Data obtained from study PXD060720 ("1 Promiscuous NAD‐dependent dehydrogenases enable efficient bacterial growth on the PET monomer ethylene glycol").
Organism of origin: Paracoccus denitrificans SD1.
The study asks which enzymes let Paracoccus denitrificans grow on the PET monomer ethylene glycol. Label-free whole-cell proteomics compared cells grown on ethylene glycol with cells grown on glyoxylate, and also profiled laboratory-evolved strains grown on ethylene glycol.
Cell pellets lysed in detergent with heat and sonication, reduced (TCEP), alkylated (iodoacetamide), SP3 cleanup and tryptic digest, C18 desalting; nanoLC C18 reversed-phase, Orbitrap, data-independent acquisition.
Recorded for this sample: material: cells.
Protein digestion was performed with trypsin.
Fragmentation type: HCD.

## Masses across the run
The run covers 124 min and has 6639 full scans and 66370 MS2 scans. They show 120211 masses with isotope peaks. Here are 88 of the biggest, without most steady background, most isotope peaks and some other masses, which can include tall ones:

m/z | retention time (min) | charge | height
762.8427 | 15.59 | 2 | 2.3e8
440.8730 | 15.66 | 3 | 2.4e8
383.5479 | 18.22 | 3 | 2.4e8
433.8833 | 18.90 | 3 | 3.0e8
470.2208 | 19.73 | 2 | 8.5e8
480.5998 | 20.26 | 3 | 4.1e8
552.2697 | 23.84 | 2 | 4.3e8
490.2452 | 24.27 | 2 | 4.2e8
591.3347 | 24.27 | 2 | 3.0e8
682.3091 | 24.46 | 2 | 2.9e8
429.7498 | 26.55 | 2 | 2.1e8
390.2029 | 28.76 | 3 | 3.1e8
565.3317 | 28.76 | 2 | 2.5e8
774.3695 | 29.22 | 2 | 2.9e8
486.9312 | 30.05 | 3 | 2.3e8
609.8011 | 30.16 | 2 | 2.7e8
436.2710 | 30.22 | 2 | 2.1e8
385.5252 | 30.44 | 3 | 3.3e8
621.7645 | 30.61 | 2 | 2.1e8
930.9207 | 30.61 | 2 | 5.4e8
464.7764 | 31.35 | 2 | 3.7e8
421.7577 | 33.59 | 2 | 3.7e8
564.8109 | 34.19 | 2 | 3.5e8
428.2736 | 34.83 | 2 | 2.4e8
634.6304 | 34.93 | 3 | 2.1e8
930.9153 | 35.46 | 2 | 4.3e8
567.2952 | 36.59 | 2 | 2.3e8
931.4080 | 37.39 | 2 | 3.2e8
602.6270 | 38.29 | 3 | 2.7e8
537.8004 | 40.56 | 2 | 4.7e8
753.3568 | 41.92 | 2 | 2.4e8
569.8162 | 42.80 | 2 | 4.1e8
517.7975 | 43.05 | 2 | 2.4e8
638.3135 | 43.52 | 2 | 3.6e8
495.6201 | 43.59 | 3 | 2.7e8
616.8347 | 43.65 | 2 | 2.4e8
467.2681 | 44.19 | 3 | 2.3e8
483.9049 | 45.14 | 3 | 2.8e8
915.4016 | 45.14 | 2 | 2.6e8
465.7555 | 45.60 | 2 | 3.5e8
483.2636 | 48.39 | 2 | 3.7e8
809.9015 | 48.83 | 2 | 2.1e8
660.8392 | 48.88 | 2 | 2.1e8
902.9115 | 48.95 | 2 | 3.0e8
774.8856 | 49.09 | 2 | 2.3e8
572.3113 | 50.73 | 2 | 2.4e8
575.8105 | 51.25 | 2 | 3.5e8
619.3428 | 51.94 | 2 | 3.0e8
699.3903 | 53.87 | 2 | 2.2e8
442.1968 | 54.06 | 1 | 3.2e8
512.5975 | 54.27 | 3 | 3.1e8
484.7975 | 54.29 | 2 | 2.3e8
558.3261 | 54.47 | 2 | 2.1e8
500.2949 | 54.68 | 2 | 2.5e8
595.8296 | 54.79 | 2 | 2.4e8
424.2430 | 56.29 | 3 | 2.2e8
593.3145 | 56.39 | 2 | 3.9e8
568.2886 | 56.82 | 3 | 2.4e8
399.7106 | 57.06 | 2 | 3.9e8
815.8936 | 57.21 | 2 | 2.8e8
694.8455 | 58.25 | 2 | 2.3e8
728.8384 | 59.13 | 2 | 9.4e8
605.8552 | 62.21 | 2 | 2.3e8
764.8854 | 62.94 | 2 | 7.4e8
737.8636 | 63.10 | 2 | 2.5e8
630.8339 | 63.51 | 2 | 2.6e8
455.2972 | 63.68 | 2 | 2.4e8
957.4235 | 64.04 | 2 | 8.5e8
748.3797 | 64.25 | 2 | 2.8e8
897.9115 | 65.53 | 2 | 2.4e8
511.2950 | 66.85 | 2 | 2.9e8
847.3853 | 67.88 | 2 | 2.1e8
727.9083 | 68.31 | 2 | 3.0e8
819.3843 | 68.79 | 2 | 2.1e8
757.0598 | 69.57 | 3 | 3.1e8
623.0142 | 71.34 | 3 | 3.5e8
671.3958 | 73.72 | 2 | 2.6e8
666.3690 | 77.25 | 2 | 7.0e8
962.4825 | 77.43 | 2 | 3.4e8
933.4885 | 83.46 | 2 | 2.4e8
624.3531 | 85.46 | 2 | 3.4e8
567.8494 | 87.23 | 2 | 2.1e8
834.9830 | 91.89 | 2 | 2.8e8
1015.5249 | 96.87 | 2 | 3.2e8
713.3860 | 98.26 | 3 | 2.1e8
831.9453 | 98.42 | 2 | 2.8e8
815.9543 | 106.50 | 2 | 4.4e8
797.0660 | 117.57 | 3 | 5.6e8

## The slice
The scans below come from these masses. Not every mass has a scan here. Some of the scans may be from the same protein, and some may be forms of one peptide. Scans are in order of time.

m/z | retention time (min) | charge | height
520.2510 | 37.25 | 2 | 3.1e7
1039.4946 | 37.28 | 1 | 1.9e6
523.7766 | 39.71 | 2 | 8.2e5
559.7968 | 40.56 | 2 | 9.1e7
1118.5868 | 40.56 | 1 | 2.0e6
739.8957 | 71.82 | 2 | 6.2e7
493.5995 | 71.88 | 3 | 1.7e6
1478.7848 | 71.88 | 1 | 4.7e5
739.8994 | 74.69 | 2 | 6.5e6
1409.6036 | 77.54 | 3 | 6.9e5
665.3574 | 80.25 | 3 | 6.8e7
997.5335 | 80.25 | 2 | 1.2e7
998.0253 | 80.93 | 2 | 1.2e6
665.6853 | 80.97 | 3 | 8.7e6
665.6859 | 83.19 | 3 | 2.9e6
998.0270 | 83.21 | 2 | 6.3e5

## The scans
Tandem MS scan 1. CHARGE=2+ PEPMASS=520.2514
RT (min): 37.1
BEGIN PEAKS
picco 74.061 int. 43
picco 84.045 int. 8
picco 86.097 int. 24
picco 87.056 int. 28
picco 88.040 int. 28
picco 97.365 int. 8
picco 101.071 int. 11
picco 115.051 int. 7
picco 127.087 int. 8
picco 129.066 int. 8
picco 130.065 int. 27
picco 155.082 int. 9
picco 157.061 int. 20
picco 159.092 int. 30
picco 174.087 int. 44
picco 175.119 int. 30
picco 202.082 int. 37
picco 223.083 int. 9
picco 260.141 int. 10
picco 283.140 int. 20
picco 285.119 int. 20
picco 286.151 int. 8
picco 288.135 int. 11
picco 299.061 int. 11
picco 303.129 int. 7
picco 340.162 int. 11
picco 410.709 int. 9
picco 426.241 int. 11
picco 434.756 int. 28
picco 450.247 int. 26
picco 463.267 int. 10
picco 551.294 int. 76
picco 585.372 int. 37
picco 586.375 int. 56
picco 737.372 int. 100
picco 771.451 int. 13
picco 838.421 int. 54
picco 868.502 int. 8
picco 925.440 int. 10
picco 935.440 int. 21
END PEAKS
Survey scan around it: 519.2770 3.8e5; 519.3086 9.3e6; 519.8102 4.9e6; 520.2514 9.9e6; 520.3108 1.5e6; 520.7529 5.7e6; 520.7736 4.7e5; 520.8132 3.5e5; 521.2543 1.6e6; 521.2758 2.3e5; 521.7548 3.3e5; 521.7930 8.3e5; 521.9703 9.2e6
Peaks accounted for: {"immonium T": 74.061, "immonium Q-NH3": 84.045, "a1": 87.056, "immonium Q": 101.071, "immonium W": 159.092, "a2": 174.087, "y1": 175.119, "b2": 202.082, "internal TW-CO": 260.141, "b3-H2O": 285.119, "y2-NH3": 286.151, "internal TW": 288.135, "b3": 303.129, "y6-H2O 2+": 410.709, "y3": 450.247, "y4": 551.294, "y5": 737.372, "y6": 838.421}
Call: NSTWTFQR [firm, 99%]
From: L-aspartate-binding protein / L-glutamate-binding protein / L-glutamine-binding protein / L-asparagine-binding protein (Pden_0793, A1B061)

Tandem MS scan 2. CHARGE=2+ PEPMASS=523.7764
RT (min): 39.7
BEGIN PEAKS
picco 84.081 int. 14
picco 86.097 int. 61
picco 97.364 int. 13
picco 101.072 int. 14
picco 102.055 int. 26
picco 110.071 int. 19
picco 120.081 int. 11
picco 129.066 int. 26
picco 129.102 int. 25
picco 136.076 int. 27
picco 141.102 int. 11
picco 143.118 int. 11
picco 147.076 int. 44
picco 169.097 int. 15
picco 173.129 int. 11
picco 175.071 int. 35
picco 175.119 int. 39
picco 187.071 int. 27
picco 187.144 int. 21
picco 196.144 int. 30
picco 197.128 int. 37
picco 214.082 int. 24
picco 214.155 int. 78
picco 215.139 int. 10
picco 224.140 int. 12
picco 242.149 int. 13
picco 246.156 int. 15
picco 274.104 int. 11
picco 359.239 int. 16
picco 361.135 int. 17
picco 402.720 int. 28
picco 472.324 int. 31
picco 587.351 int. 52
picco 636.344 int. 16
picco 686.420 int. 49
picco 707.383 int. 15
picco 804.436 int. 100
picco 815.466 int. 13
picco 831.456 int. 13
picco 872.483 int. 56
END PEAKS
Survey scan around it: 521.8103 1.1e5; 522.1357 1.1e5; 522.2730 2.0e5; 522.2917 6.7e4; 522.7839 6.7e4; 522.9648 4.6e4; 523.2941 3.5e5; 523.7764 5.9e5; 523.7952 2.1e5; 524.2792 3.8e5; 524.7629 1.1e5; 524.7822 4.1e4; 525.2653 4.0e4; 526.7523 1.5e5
Peaks accounted for: {"immonium L/I": 86.097, "immonium E": 102.055, "a2": 147.076, "b2": 175.071, "y1": 175.119, "internal GE": 187.071, "b3-H2O": 214.082, "y2": 246.156, "internal SGE": 274.104, "y3": 359.239, "b4": 361.135, "y4": 472.324, "y5": 587.351, "y6": 686.420, "y7": 815.466, "y8": 872.483}
Call: SSGEVDLLAR [firm, 99%]
From: L-aspartate-binding protein / L-glutamate-binding protein / L-glutamine-binding protein / L-asparagine-binding protein (Pden_0793, A1B061)

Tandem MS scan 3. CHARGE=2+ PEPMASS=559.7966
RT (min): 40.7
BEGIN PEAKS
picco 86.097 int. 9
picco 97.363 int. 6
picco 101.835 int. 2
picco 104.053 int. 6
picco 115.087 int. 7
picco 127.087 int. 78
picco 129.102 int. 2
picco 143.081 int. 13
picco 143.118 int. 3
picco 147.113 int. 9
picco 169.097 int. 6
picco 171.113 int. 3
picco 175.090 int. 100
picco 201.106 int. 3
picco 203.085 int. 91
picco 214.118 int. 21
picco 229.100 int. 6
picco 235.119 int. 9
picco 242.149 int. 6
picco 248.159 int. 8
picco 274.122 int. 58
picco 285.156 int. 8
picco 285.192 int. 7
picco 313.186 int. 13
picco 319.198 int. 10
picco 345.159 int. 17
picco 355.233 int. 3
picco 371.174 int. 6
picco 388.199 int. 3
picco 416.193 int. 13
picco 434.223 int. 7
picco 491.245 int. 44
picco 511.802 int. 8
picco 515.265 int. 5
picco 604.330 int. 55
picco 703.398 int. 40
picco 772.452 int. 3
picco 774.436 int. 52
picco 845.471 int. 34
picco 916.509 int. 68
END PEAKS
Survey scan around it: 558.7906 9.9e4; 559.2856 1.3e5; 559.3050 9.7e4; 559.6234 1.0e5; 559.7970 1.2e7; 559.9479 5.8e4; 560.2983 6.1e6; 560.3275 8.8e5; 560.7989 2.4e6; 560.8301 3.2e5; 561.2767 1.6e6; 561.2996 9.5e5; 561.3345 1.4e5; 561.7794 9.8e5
Peaks accounted for: {"immonium L/I": 86.097, "immonium M": 104.053, "internal AA-CO": 115.087, "y1-H2O": 129.102, "internal AA": 143.081, "internal AV-CO": 143.118, "y1": 147.113, "internal AV": 171.113, "a2": 175.090, "b2": 203.085, "internal AAA": 214.118, "internal AAV": 242.149, "y2": 248.159, "b3": 274.122, "internal AAAV": 313.186, "y3": 319.198, "b4": 345.159, "internal AAVL": 355.233, "a5": 388.199, "b5": 416.193, "y4": 434.223, "y5": 491.245, "b6": 515.265, "y6": 604.330, "y7": 703.398, "y8": 774.436, "y9": 845.471, "y10": 916.509}
Call: AMAAAVLGDATK [firm, 99%]
From: L-aspartate-binding protein / L-glutamate-binding protein / L-glutamine-binding protein / L-asparagine-binding protein (Pden_0793, A1B061)

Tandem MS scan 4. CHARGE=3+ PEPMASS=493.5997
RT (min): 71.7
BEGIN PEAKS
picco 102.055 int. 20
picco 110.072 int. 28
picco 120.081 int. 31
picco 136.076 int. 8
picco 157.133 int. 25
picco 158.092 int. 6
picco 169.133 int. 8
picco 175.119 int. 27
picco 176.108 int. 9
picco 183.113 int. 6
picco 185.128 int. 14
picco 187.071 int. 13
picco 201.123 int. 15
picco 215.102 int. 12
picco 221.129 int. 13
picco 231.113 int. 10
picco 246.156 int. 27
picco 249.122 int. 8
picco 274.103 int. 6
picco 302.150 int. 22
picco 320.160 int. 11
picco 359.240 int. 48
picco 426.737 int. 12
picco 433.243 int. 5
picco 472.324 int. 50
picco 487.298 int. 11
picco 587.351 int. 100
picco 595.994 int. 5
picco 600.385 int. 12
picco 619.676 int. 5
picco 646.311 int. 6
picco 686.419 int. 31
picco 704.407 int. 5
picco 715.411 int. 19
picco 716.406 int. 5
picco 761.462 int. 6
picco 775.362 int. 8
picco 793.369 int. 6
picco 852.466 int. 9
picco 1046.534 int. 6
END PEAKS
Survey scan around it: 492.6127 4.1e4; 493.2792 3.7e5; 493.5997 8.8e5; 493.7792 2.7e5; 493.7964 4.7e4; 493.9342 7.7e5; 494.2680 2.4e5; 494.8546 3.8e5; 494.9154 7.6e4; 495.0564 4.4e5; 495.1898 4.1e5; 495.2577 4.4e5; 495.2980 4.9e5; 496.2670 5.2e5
Relative to scan 2, the neutral mass is about 432.24 Da heavier. Recurring here: scan 2's y1, y2, y3, y4, y5 and y6. Shifted by that mass: that scan's b4 to 793.369 (b8 here).
Peaks accounted for: {"immonium E": 102.055, "immonium F": 120.081, "internal AL-CO": 157.133, "y1-NH3": 158.092, "y1": 175.119, "internal LS-H2O": 183.113, "internal AL": 185.128, "internal GE": 187.071, "internal LS": 201.123, "internal VD": 215.102, "a2": 221.129, "b2-H2O": 231.113, "y2": 246.156, "b2": 249.122, "internal SGE": 274.103, "b3-H2O": 302.150, "b3": 320.160, "y3": 359.240, "b4": 433.243, "y4": 472.324, "y5": 587.351, "y6": 686.419, "b8-H2O": 775.362, "b8": 793.369}
Call: FTALSSGEVDLLAR [firm, 99%]
From: L-aspartate-binding protein / L-glutamate-binding protein / L-glutamine-binding protein / L-asparagine-binding protein (Pden_0793, A1B061)

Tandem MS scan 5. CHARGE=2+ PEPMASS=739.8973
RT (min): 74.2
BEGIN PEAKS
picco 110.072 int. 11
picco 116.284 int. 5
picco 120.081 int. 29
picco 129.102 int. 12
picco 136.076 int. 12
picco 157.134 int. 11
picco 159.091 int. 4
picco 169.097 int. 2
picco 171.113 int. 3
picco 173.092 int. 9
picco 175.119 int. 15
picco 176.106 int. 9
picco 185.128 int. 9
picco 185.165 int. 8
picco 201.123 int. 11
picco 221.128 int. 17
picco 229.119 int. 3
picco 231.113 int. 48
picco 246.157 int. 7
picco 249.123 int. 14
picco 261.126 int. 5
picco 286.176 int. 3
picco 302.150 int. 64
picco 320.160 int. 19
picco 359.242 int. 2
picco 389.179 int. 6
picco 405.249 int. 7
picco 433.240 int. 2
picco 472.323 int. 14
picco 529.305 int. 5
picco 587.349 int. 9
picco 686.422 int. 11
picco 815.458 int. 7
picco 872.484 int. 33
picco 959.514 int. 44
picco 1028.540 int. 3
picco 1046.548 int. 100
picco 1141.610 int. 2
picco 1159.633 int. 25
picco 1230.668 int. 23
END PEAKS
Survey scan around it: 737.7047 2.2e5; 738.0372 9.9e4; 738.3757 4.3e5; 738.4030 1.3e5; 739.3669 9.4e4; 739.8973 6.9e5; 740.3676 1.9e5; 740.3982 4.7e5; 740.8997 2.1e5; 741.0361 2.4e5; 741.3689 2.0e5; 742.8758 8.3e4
The same neutral mass as scan 4, at another charge, but 3 min later. Shared peaks include that scan's b3, b4, y1, y2, y3, y4, y5 and y6.
Peaks accounted for: {"immonium F": 120.081, "internal AL-CO": 157.134, "internal TA": 173.092, "y1": 175.119, "internal AL": 185.128, "internal LS": 201.123, "a2": 221.128, "internal EV": 229.119, "b2-H2O": 231.113, "y2": 246.157, "b2": 249.123, "internal TAL": 286.176, "b3-H2O": 302.150, "b3": 320.160, "y3": 359.242, "a4": 405.249, "b4": 433.240, "y4": 472.323, "y5": 587.349, "y6": 686.422, "y7": 815.458, "y8": 872.484, "y9": 959.514, "y10-H2O": 1028.540, "y10": 1046.548, "y11-H2O": 1141.610, "y11": 1159.633, "y12": 1230.668}
Call: FTALSSGEVDLLAR [firm, 99%]
From: L-aspartate-binding protein / L-glutamate-binding protein / L-glutamine-binding protein / L-asparagine-binding protein (Pden_0793, A1B061)

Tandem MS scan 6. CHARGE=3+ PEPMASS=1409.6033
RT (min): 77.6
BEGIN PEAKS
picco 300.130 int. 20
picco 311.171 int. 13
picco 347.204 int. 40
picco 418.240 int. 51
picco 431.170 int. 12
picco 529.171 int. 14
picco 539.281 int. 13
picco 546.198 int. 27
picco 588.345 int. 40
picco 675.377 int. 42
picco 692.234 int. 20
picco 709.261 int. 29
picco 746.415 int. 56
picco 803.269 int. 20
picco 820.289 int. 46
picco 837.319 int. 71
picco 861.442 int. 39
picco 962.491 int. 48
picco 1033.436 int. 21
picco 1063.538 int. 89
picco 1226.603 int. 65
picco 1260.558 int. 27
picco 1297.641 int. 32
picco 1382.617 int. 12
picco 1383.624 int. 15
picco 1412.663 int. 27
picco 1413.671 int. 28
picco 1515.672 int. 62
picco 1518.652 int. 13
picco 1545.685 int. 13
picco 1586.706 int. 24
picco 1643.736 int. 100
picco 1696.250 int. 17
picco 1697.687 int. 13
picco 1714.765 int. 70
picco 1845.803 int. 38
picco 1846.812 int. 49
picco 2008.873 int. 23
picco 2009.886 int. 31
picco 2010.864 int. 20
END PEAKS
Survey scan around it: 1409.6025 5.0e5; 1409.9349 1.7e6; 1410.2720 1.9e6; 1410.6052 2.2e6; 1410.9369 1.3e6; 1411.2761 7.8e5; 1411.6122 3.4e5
Peaks accounted for: {"b3": 300.130, "internal PVN": 311.171, "y3": 347.204, "y4": 418.240, "b4": 431.170, "b5-NH3": 529.171, "internal PVNID": 539.281, "b5": 546.198, "y6": 588.345, "y7": 675.377, "b6-NH3": 692.234, "b6": 709.261, "y8": 746.415, "b7-NH3": 820.289, "b7": 837.319, "y9": 861.442, "y10": 962.491, "b9": 1033.436, "y11": 1063.538, "y12": 1226.603, "b11": 1260.558, "y13": 1297.641, "y14": 1412.663, "y14 13C": 1413.671, "y15": 1515.672, "y16": 1586.706, "y17": 1643.736, "y18": 1714.765, "y19": 1845.803, "y19 13C": 1846.812, "y20": 2008.873, "y20 13C": 2009.886}
Call: ANNMDYQPVNIDSNAEGEQQYMAGACDAYTTDASGLAATR [good, 90%]
From: L-aspartate-binding protein / L-glutamate-binding protein / L-glutamine-binding protein / L-asparagine-binding protein (Pden_0793, A1B061)

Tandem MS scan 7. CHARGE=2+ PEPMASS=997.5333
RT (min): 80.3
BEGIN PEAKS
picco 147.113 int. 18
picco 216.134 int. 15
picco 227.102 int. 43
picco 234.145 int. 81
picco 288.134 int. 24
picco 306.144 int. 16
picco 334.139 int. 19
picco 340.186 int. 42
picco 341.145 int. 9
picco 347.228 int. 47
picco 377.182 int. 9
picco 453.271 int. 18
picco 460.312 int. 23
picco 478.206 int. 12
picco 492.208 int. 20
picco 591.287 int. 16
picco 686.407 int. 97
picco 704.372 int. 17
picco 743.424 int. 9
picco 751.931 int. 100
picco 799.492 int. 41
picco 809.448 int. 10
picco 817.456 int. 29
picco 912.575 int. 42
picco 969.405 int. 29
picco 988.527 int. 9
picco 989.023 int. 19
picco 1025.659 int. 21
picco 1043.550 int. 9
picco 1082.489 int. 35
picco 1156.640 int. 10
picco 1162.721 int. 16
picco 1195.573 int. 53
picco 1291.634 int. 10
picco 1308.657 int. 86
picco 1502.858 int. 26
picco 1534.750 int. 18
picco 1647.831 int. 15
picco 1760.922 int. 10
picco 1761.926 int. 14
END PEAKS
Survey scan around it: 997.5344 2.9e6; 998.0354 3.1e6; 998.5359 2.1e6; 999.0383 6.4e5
Peaks accounted for: {"y1": 147.113, "y2-H2O": 216.134, "internal PE": 227.102, "y2": 234.145, "b3-H2O": 288.134, "b3": 306.144, "internal FAD": 334.139, "internal LPE": 340.186, "internal PEN": 341.145, "y3": 347.228, "b4": 377.182, "internal ILPE": 453.271, "y4": 460.312, "internal PENH": 478.206, "b5": 492.208, "internal PENHI": 591.287, "y6": 686.407, "internal PENHII": 704.372, "y13-NH3 2+": 743.424, "y13 2+": 751.931, "y7": 799.492, "y14 2+": 809.448, "y8": 912.575, "b9": 969.405, "parent-H2O 2+": 988.527, "parent-NH3 2+": 989.023, "y9": 1025.659, "b10": 1082.489, "y10": 1162.721, "b11": 1195.573, "b12-NH3": 1291.634, "b12": 1308.657, "y13": 1502.858, "b14": 1534.750, "b15": 1647.831, "b16": 1760.922, "b16 13C": 1761.926}
Call: ASFADPENHIILPEIISK [firm, 99%]
From: L-aspartate-binding protein / L-glutamate-binding protein / L-glutamine-binding protein / L-asparagine-binding protein (Pden_0793, A1B061)

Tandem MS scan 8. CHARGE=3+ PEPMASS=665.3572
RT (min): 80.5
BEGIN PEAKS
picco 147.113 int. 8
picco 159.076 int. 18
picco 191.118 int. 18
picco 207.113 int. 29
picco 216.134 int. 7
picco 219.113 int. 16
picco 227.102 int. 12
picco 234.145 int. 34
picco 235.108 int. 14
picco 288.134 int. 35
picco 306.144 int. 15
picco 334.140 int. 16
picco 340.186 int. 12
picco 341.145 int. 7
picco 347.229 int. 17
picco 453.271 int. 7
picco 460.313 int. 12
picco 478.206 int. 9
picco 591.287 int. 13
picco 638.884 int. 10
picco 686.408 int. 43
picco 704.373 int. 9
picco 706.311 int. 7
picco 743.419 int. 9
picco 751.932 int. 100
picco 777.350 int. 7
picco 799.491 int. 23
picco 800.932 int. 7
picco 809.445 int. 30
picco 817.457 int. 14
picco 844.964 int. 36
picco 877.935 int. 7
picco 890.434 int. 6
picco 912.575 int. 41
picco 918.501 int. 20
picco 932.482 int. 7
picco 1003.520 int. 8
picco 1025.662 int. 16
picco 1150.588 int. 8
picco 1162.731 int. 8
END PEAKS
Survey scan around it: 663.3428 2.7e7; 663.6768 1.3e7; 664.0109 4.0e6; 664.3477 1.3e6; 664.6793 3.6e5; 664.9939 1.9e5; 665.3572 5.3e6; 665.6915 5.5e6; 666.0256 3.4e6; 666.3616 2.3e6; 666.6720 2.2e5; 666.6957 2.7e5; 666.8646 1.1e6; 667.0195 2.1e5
Same neutral mass as scan 7, at another charge and at about the same time. Recurring here: that scan's y3, y4, y6, y7, y8, y9, y13 2+ and y14 2+.
Peaks accounted for: {"y1": 147.113, "b2": 159.076, "internal FA-CO": 191.118, "internal SF-CO": 207.113, "y2-H2O": 216.134, "internal FA": 219.113, "internal PE": 227.102, "y2": 234.145, "internal SF": 235.108, "b3-H2O": 288.134, "b3": 306.144, "internal FAD": 334.140, "internal LPE": 340.186, "internal PEN": 341.145, "y3": 347.229, "internal ILPE": 453.271, "y4": 460.313, "internal PENH": 478.206, "internal PENHI": 591.287, "y11 2+": 638.884, "y6": 686.408, "internal PENHII": 704.373, "y13-NH3 2+": 743.419, "y13 2+": 751.932, "y7": 799.491, "y14-NH3 2+": 800.932, "y14 2+": 809.445, "y15 2+": 844.964, "y8": 912.575, "y16 2+": 918.501, "y9": 1025.662}
Call: ASFADPENHIILPEIISK [firm, 99%]
From: L-aspartate-binding protein / L-glutamate-binding protein / L-glutamine-binding protein / L-asparagine-binding protein (Pden_0793, A1B061)

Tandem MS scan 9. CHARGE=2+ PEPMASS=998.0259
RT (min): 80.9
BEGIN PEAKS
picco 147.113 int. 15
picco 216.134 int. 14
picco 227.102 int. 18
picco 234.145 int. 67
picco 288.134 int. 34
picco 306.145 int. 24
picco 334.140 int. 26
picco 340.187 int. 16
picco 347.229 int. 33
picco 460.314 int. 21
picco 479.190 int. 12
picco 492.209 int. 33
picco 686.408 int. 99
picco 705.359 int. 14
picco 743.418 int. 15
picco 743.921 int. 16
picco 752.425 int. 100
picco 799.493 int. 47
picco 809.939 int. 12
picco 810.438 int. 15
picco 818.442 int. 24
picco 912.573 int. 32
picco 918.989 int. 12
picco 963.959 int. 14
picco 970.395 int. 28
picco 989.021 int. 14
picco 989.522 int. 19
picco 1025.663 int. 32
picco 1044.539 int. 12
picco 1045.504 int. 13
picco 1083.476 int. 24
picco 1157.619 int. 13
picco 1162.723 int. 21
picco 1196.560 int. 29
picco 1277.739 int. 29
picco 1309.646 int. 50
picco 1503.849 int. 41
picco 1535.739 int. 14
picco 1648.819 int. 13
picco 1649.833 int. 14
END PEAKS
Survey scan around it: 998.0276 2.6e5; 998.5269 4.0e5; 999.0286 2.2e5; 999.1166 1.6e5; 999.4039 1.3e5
Against scan 7, this peptide measures about 0.99 Da heavier. Shared peaks include that scan's y2, y3, y4, y6, y7, y8, y9 and y10. Shifted by that mass: scan 7's b9 to 970.395, b10 to 1083.476, b11 to 1196.560, b12 to 1309.646, b14 to 1535.739.
Peaks accounted for: {"y1": 147.113, "y2-H2O": 216.134, "internal PE": 227.102, "y2": 234.145, "b3-H2O": 288.134, "b3": 306.145, "internal FAD": 334.140, "internal LPE": 340.187, "y3": 347.229, "y4": 460.314, "internal PEN[Deamidated]H": 479.190, "b5": 492.209, "y6": 686.408, "internal PEN[Deamidated]HII": 705.359, "y13-H2O 2+": 743.418, "y13-H2O 2+ 13C": 743.921, "y13 2+": 752.425, "y7": 799.493, "y14 2+": 809.939, "y14 2+ 13C": 810.438, "y8": 912.573, "y16 2+": 918.989, "b9": 970.395, "parent-H2O 2+": 989.021, "parent-H2O 2+ 13C": 989.522, "y9": 1025.663, "b10": 1083.476, "y10": 1162.723, "b11": 1196.560, "y11": 1277.739, "b12": 1309.646, "y13": 1503.849, "b14": 1535.739, "b15": 1648.819, "b15 13C": 1649.833}
Call: ASFADPEN[Deamidated]HIILPEIISK [firm, 99%]
From: L-aspartate-binding protein / L-glutamate-binding protein / L-glutamine-binding protein / L-asparagine-binding protein (Pden_0793, A1B061)

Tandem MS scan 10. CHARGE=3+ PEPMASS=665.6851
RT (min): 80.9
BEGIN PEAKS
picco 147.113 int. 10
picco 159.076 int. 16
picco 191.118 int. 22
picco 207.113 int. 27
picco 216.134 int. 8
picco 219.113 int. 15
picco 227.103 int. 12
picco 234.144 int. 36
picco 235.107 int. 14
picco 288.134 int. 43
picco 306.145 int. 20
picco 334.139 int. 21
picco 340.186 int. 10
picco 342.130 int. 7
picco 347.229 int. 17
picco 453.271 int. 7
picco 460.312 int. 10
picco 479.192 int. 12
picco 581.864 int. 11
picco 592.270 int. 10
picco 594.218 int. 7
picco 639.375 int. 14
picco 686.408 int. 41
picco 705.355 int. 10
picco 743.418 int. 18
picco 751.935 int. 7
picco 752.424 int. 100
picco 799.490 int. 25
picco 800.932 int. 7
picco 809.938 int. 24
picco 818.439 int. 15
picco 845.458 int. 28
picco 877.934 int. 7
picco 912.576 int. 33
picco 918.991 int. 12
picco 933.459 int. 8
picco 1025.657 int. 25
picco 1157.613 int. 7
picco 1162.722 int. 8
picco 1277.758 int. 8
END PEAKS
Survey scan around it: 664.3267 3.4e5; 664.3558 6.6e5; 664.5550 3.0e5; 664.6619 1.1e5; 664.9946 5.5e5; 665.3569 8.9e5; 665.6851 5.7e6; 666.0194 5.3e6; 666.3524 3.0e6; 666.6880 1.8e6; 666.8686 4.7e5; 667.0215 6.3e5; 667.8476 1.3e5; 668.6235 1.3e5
Same neutral mass as scan 9, at another charge and at about the same time. Recurring here: that scan's y6, y7, y8, y9, y10, y13 2+, y14 2+ and y16 2+.
Peaks accounted for: {"y1": 147.113, "b2": 159.076, "internal FA-CO": 191.118, "internal SF-CO": 207.113, "y2-H2O": 216.134, "internal FA": 219.113, "internal PE": 227.103, "y2": 234.144, "internal SF": 235.107, "b3-H2O": 288.134, "b3": 306.145, "internal FAD": 334.139, "internal LPE": 340.186, "internal DPE": 342.130, "y3": 347.229, "internal ILPE": 453.271, "y4": 460.312, "internal PEN[Deamidated]H": 479.192, "y10 2+": 581.864, "internal PEN[Deamidated]HI": 592.270, "y11 2+": 639.375, "y6": 686.408, "internal PEN[Deamidated]HII": 705.355, "y13-H2O 2+": 743.418, "y13 2+": 752.424, "y7": 799.490, "y14-H2O 2+": 800.932, "y14 2+": 809.938, "y15 2+": 845.458, "y8": 912.576, "y16 2+": 918.991, "y9": 1025.657, "y10": 1162.722}
Call: ASFADPEN[Deamidated]HIILPEIISK [firm, 99%]
From: L-aspartate-binding protein / L-glutamate-binding protein / L-glutamine-binding protein / L-asparagine-binding protein (Pden_0793, A1B061)

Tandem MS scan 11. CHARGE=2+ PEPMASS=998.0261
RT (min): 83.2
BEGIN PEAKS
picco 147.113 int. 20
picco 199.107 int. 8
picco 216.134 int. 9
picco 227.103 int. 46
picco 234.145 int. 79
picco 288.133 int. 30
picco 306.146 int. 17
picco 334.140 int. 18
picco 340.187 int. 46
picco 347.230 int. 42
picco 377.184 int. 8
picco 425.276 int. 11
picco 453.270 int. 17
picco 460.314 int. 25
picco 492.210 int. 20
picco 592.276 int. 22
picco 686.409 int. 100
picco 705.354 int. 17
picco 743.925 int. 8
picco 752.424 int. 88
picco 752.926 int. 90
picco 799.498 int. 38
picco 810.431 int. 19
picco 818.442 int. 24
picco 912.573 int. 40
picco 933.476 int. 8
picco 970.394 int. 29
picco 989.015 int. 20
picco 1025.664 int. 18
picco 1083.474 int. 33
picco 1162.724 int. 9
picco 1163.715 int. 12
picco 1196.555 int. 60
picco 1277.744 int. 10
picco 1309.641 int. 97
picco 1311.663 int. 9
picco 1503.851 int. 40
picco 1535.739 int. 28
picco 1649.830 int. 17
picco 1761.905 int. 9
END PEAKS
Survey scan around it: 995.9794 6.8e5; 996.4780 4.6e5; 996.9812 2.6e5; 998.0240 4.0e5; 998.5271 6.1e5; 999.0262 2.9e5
Same precursor as scan 9, but 2 min later. The peaks in common include scan 9's y6, y7, y8, y9, y10, y11, y13 and y13 2+.
Peaks accounted for: {"y1": 147.113, "internal PE-CO": 199.107, "y2-H2O": 216.134, "internal PE": 227.103, "y2": 234.145, "b3-H2O": 288.133, "b3": 306.146, "internal FAD": 334.140, "internal LPE": 340.187, "y3": 347.230, "b4": 377.184, "internal ILPE": 453.270, "y4": 460.314, "b5": 492.210, "internal PEN[Deamidated]HI": 592.276, "y6": 686.409, "internal PEN[Deamidated]HII": 705.354, "y13 2+": 752.424, "y13 2+ 13C": 752.926, "y7": 799.498, "y8": 912.573, "b9": 970.394, "parent-H2O 2+": 989.015, "y9": 1025.664, "b10": 1083.474, "y10": 1162.724, "b11": 1196.555, "y11": 1277.744, "b12": 1309.641, "y13": 1503.851, "b14": 1535.739, "b16": 1761.905}
Call: ASFADPEN[Deamidated]HIILPEIISK [firm, 98%]
From: L-aspartate-binding protein / L-glutamate-binding protein / L-glutamine-binding protein / L-asparagine-binding protein (Pden_0793, A1B061)

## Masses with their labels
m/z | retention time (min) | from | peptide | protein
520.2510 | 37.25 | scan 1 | NSTWTFQR | L-aspartate-binding protein / L-glutamate-binding protein / L-glutamine-binding protein / L-asparagine-binding protein (A1B061)
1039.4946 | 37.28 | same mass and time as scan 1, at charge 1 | NSTWTFQR | L-aspartate-binding protein / L-glutamate-binding protein / L-glutamine-binding protein / L-asparagine-binding protein (A1B061)
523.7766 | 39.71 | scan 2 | SSGEVDLLAR | L-aspartate-binding protein / L-glutamate-binding protein / L-glutamine-binding protein / L-asparagine-binding protein (A1B061)
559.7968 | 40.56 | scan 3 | AMAAAVLGDATK | L-aspartate-binding protein / L-glutamate-binding protein / L-glutamine-binding protein / L-asparagine-binding protein (A1B061)
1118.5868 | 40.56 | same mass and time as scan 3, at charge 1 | AMAAAVLGDATK | L-aspartate-binding protein / L-glutamate-binding protein / L-glutamine-binding protein / L-asparagine-binding protein (A1B061)
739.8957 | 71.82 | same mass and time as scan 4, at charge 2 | FTALSSGEVDLLAR | L-aspartate-binding protein / L-glutamate-binding protein / L-glutamine-binding protein / L-asparagine-binding protein (A1B061)
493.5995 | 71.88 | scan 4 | FTALSSGEVDLLAR | L-aspartate-binding protein / L-glutamate-binding protein / L-glutamine-binding protein / L-asparagine-binding protein (A1B061)
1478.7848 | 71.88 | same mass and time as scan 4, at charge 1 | FTALSSGEVDLLAR | L-aspartate-binding protein / L-glutamate-binding protein / L-glutamine-binding protein / L-asparagine-binding protein (A1B061)
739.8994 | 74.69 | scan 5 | FTALSSGEVDLLAR | L-aspartate-binding protein / L-glutamate-binding protein / L-glutamine-binding protein / L-asparagine-binding protein (A1B061)
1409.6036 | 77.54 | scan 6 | ANNMDYQPVNIDSNAEGEQQYMAGACDAYTTDASGLAATR | L-aspartate-binding protein / L-glutamate-binding protein / L-glutamine-binding protein / L-asparagine-binding protein (A1B061)
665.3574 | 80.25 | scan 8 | ASFADPENHIILPEIISK | L-aspartate-binding protein / L-glutamate-binding protein / L-glutamine-binding protein / L-asparagine-binding protein (A1B061)
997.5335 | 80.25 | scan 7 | ASFADPENHIILPEIISK | L-aspartate-binding protein / L-glutamate-binding protein / L-glutamine-binding protein / L-asparagine-binding protein (A1B061)
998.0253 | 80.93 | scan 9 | ASFADPEN[Deamidated]HIILPEIISK | L-aspartate-binding protein / L-glutamate-binding protein / L-glutamine-binding protein / L-asparagine-binding protein (A1B061)
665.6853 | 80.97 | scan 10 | ASFADPEN[Deamidated]HIILPEIISK | L-aspartate-binding protein / L-glutamate-binding protein / L-glutamine-binding protein / L-asparagine-binding protein (A1B061)
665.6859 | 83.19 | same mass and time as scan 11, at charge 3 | ASFADPEN[Deamidated]HIILPEIISK | L-aspartate-binding protein / L-glutamate-binding protein / L-glutamine-binding protein / L-asparagine-binding protein (A1B061)
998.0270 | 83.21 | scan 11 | ASFADPEN[Deamidated]HIILPEIISK | L-aspartate-binding protein / L-glutamate-binding protein / L-glutamine-binding protein / L-asparagine-binding protein (A1B061)

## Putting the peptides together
- Scans 1, 2, 3, 4, 5, 6, 7, 8, 9, 10 and 11: 6 peptides of L-aspartate-binding protein / L-glutamate-binding protein / L-glutamine-binding protein / L-asparagine-binding protein (Pden_0793, A1B061). These scans cover residues 67-78, 90-111 and 167-224 of its 341 residues.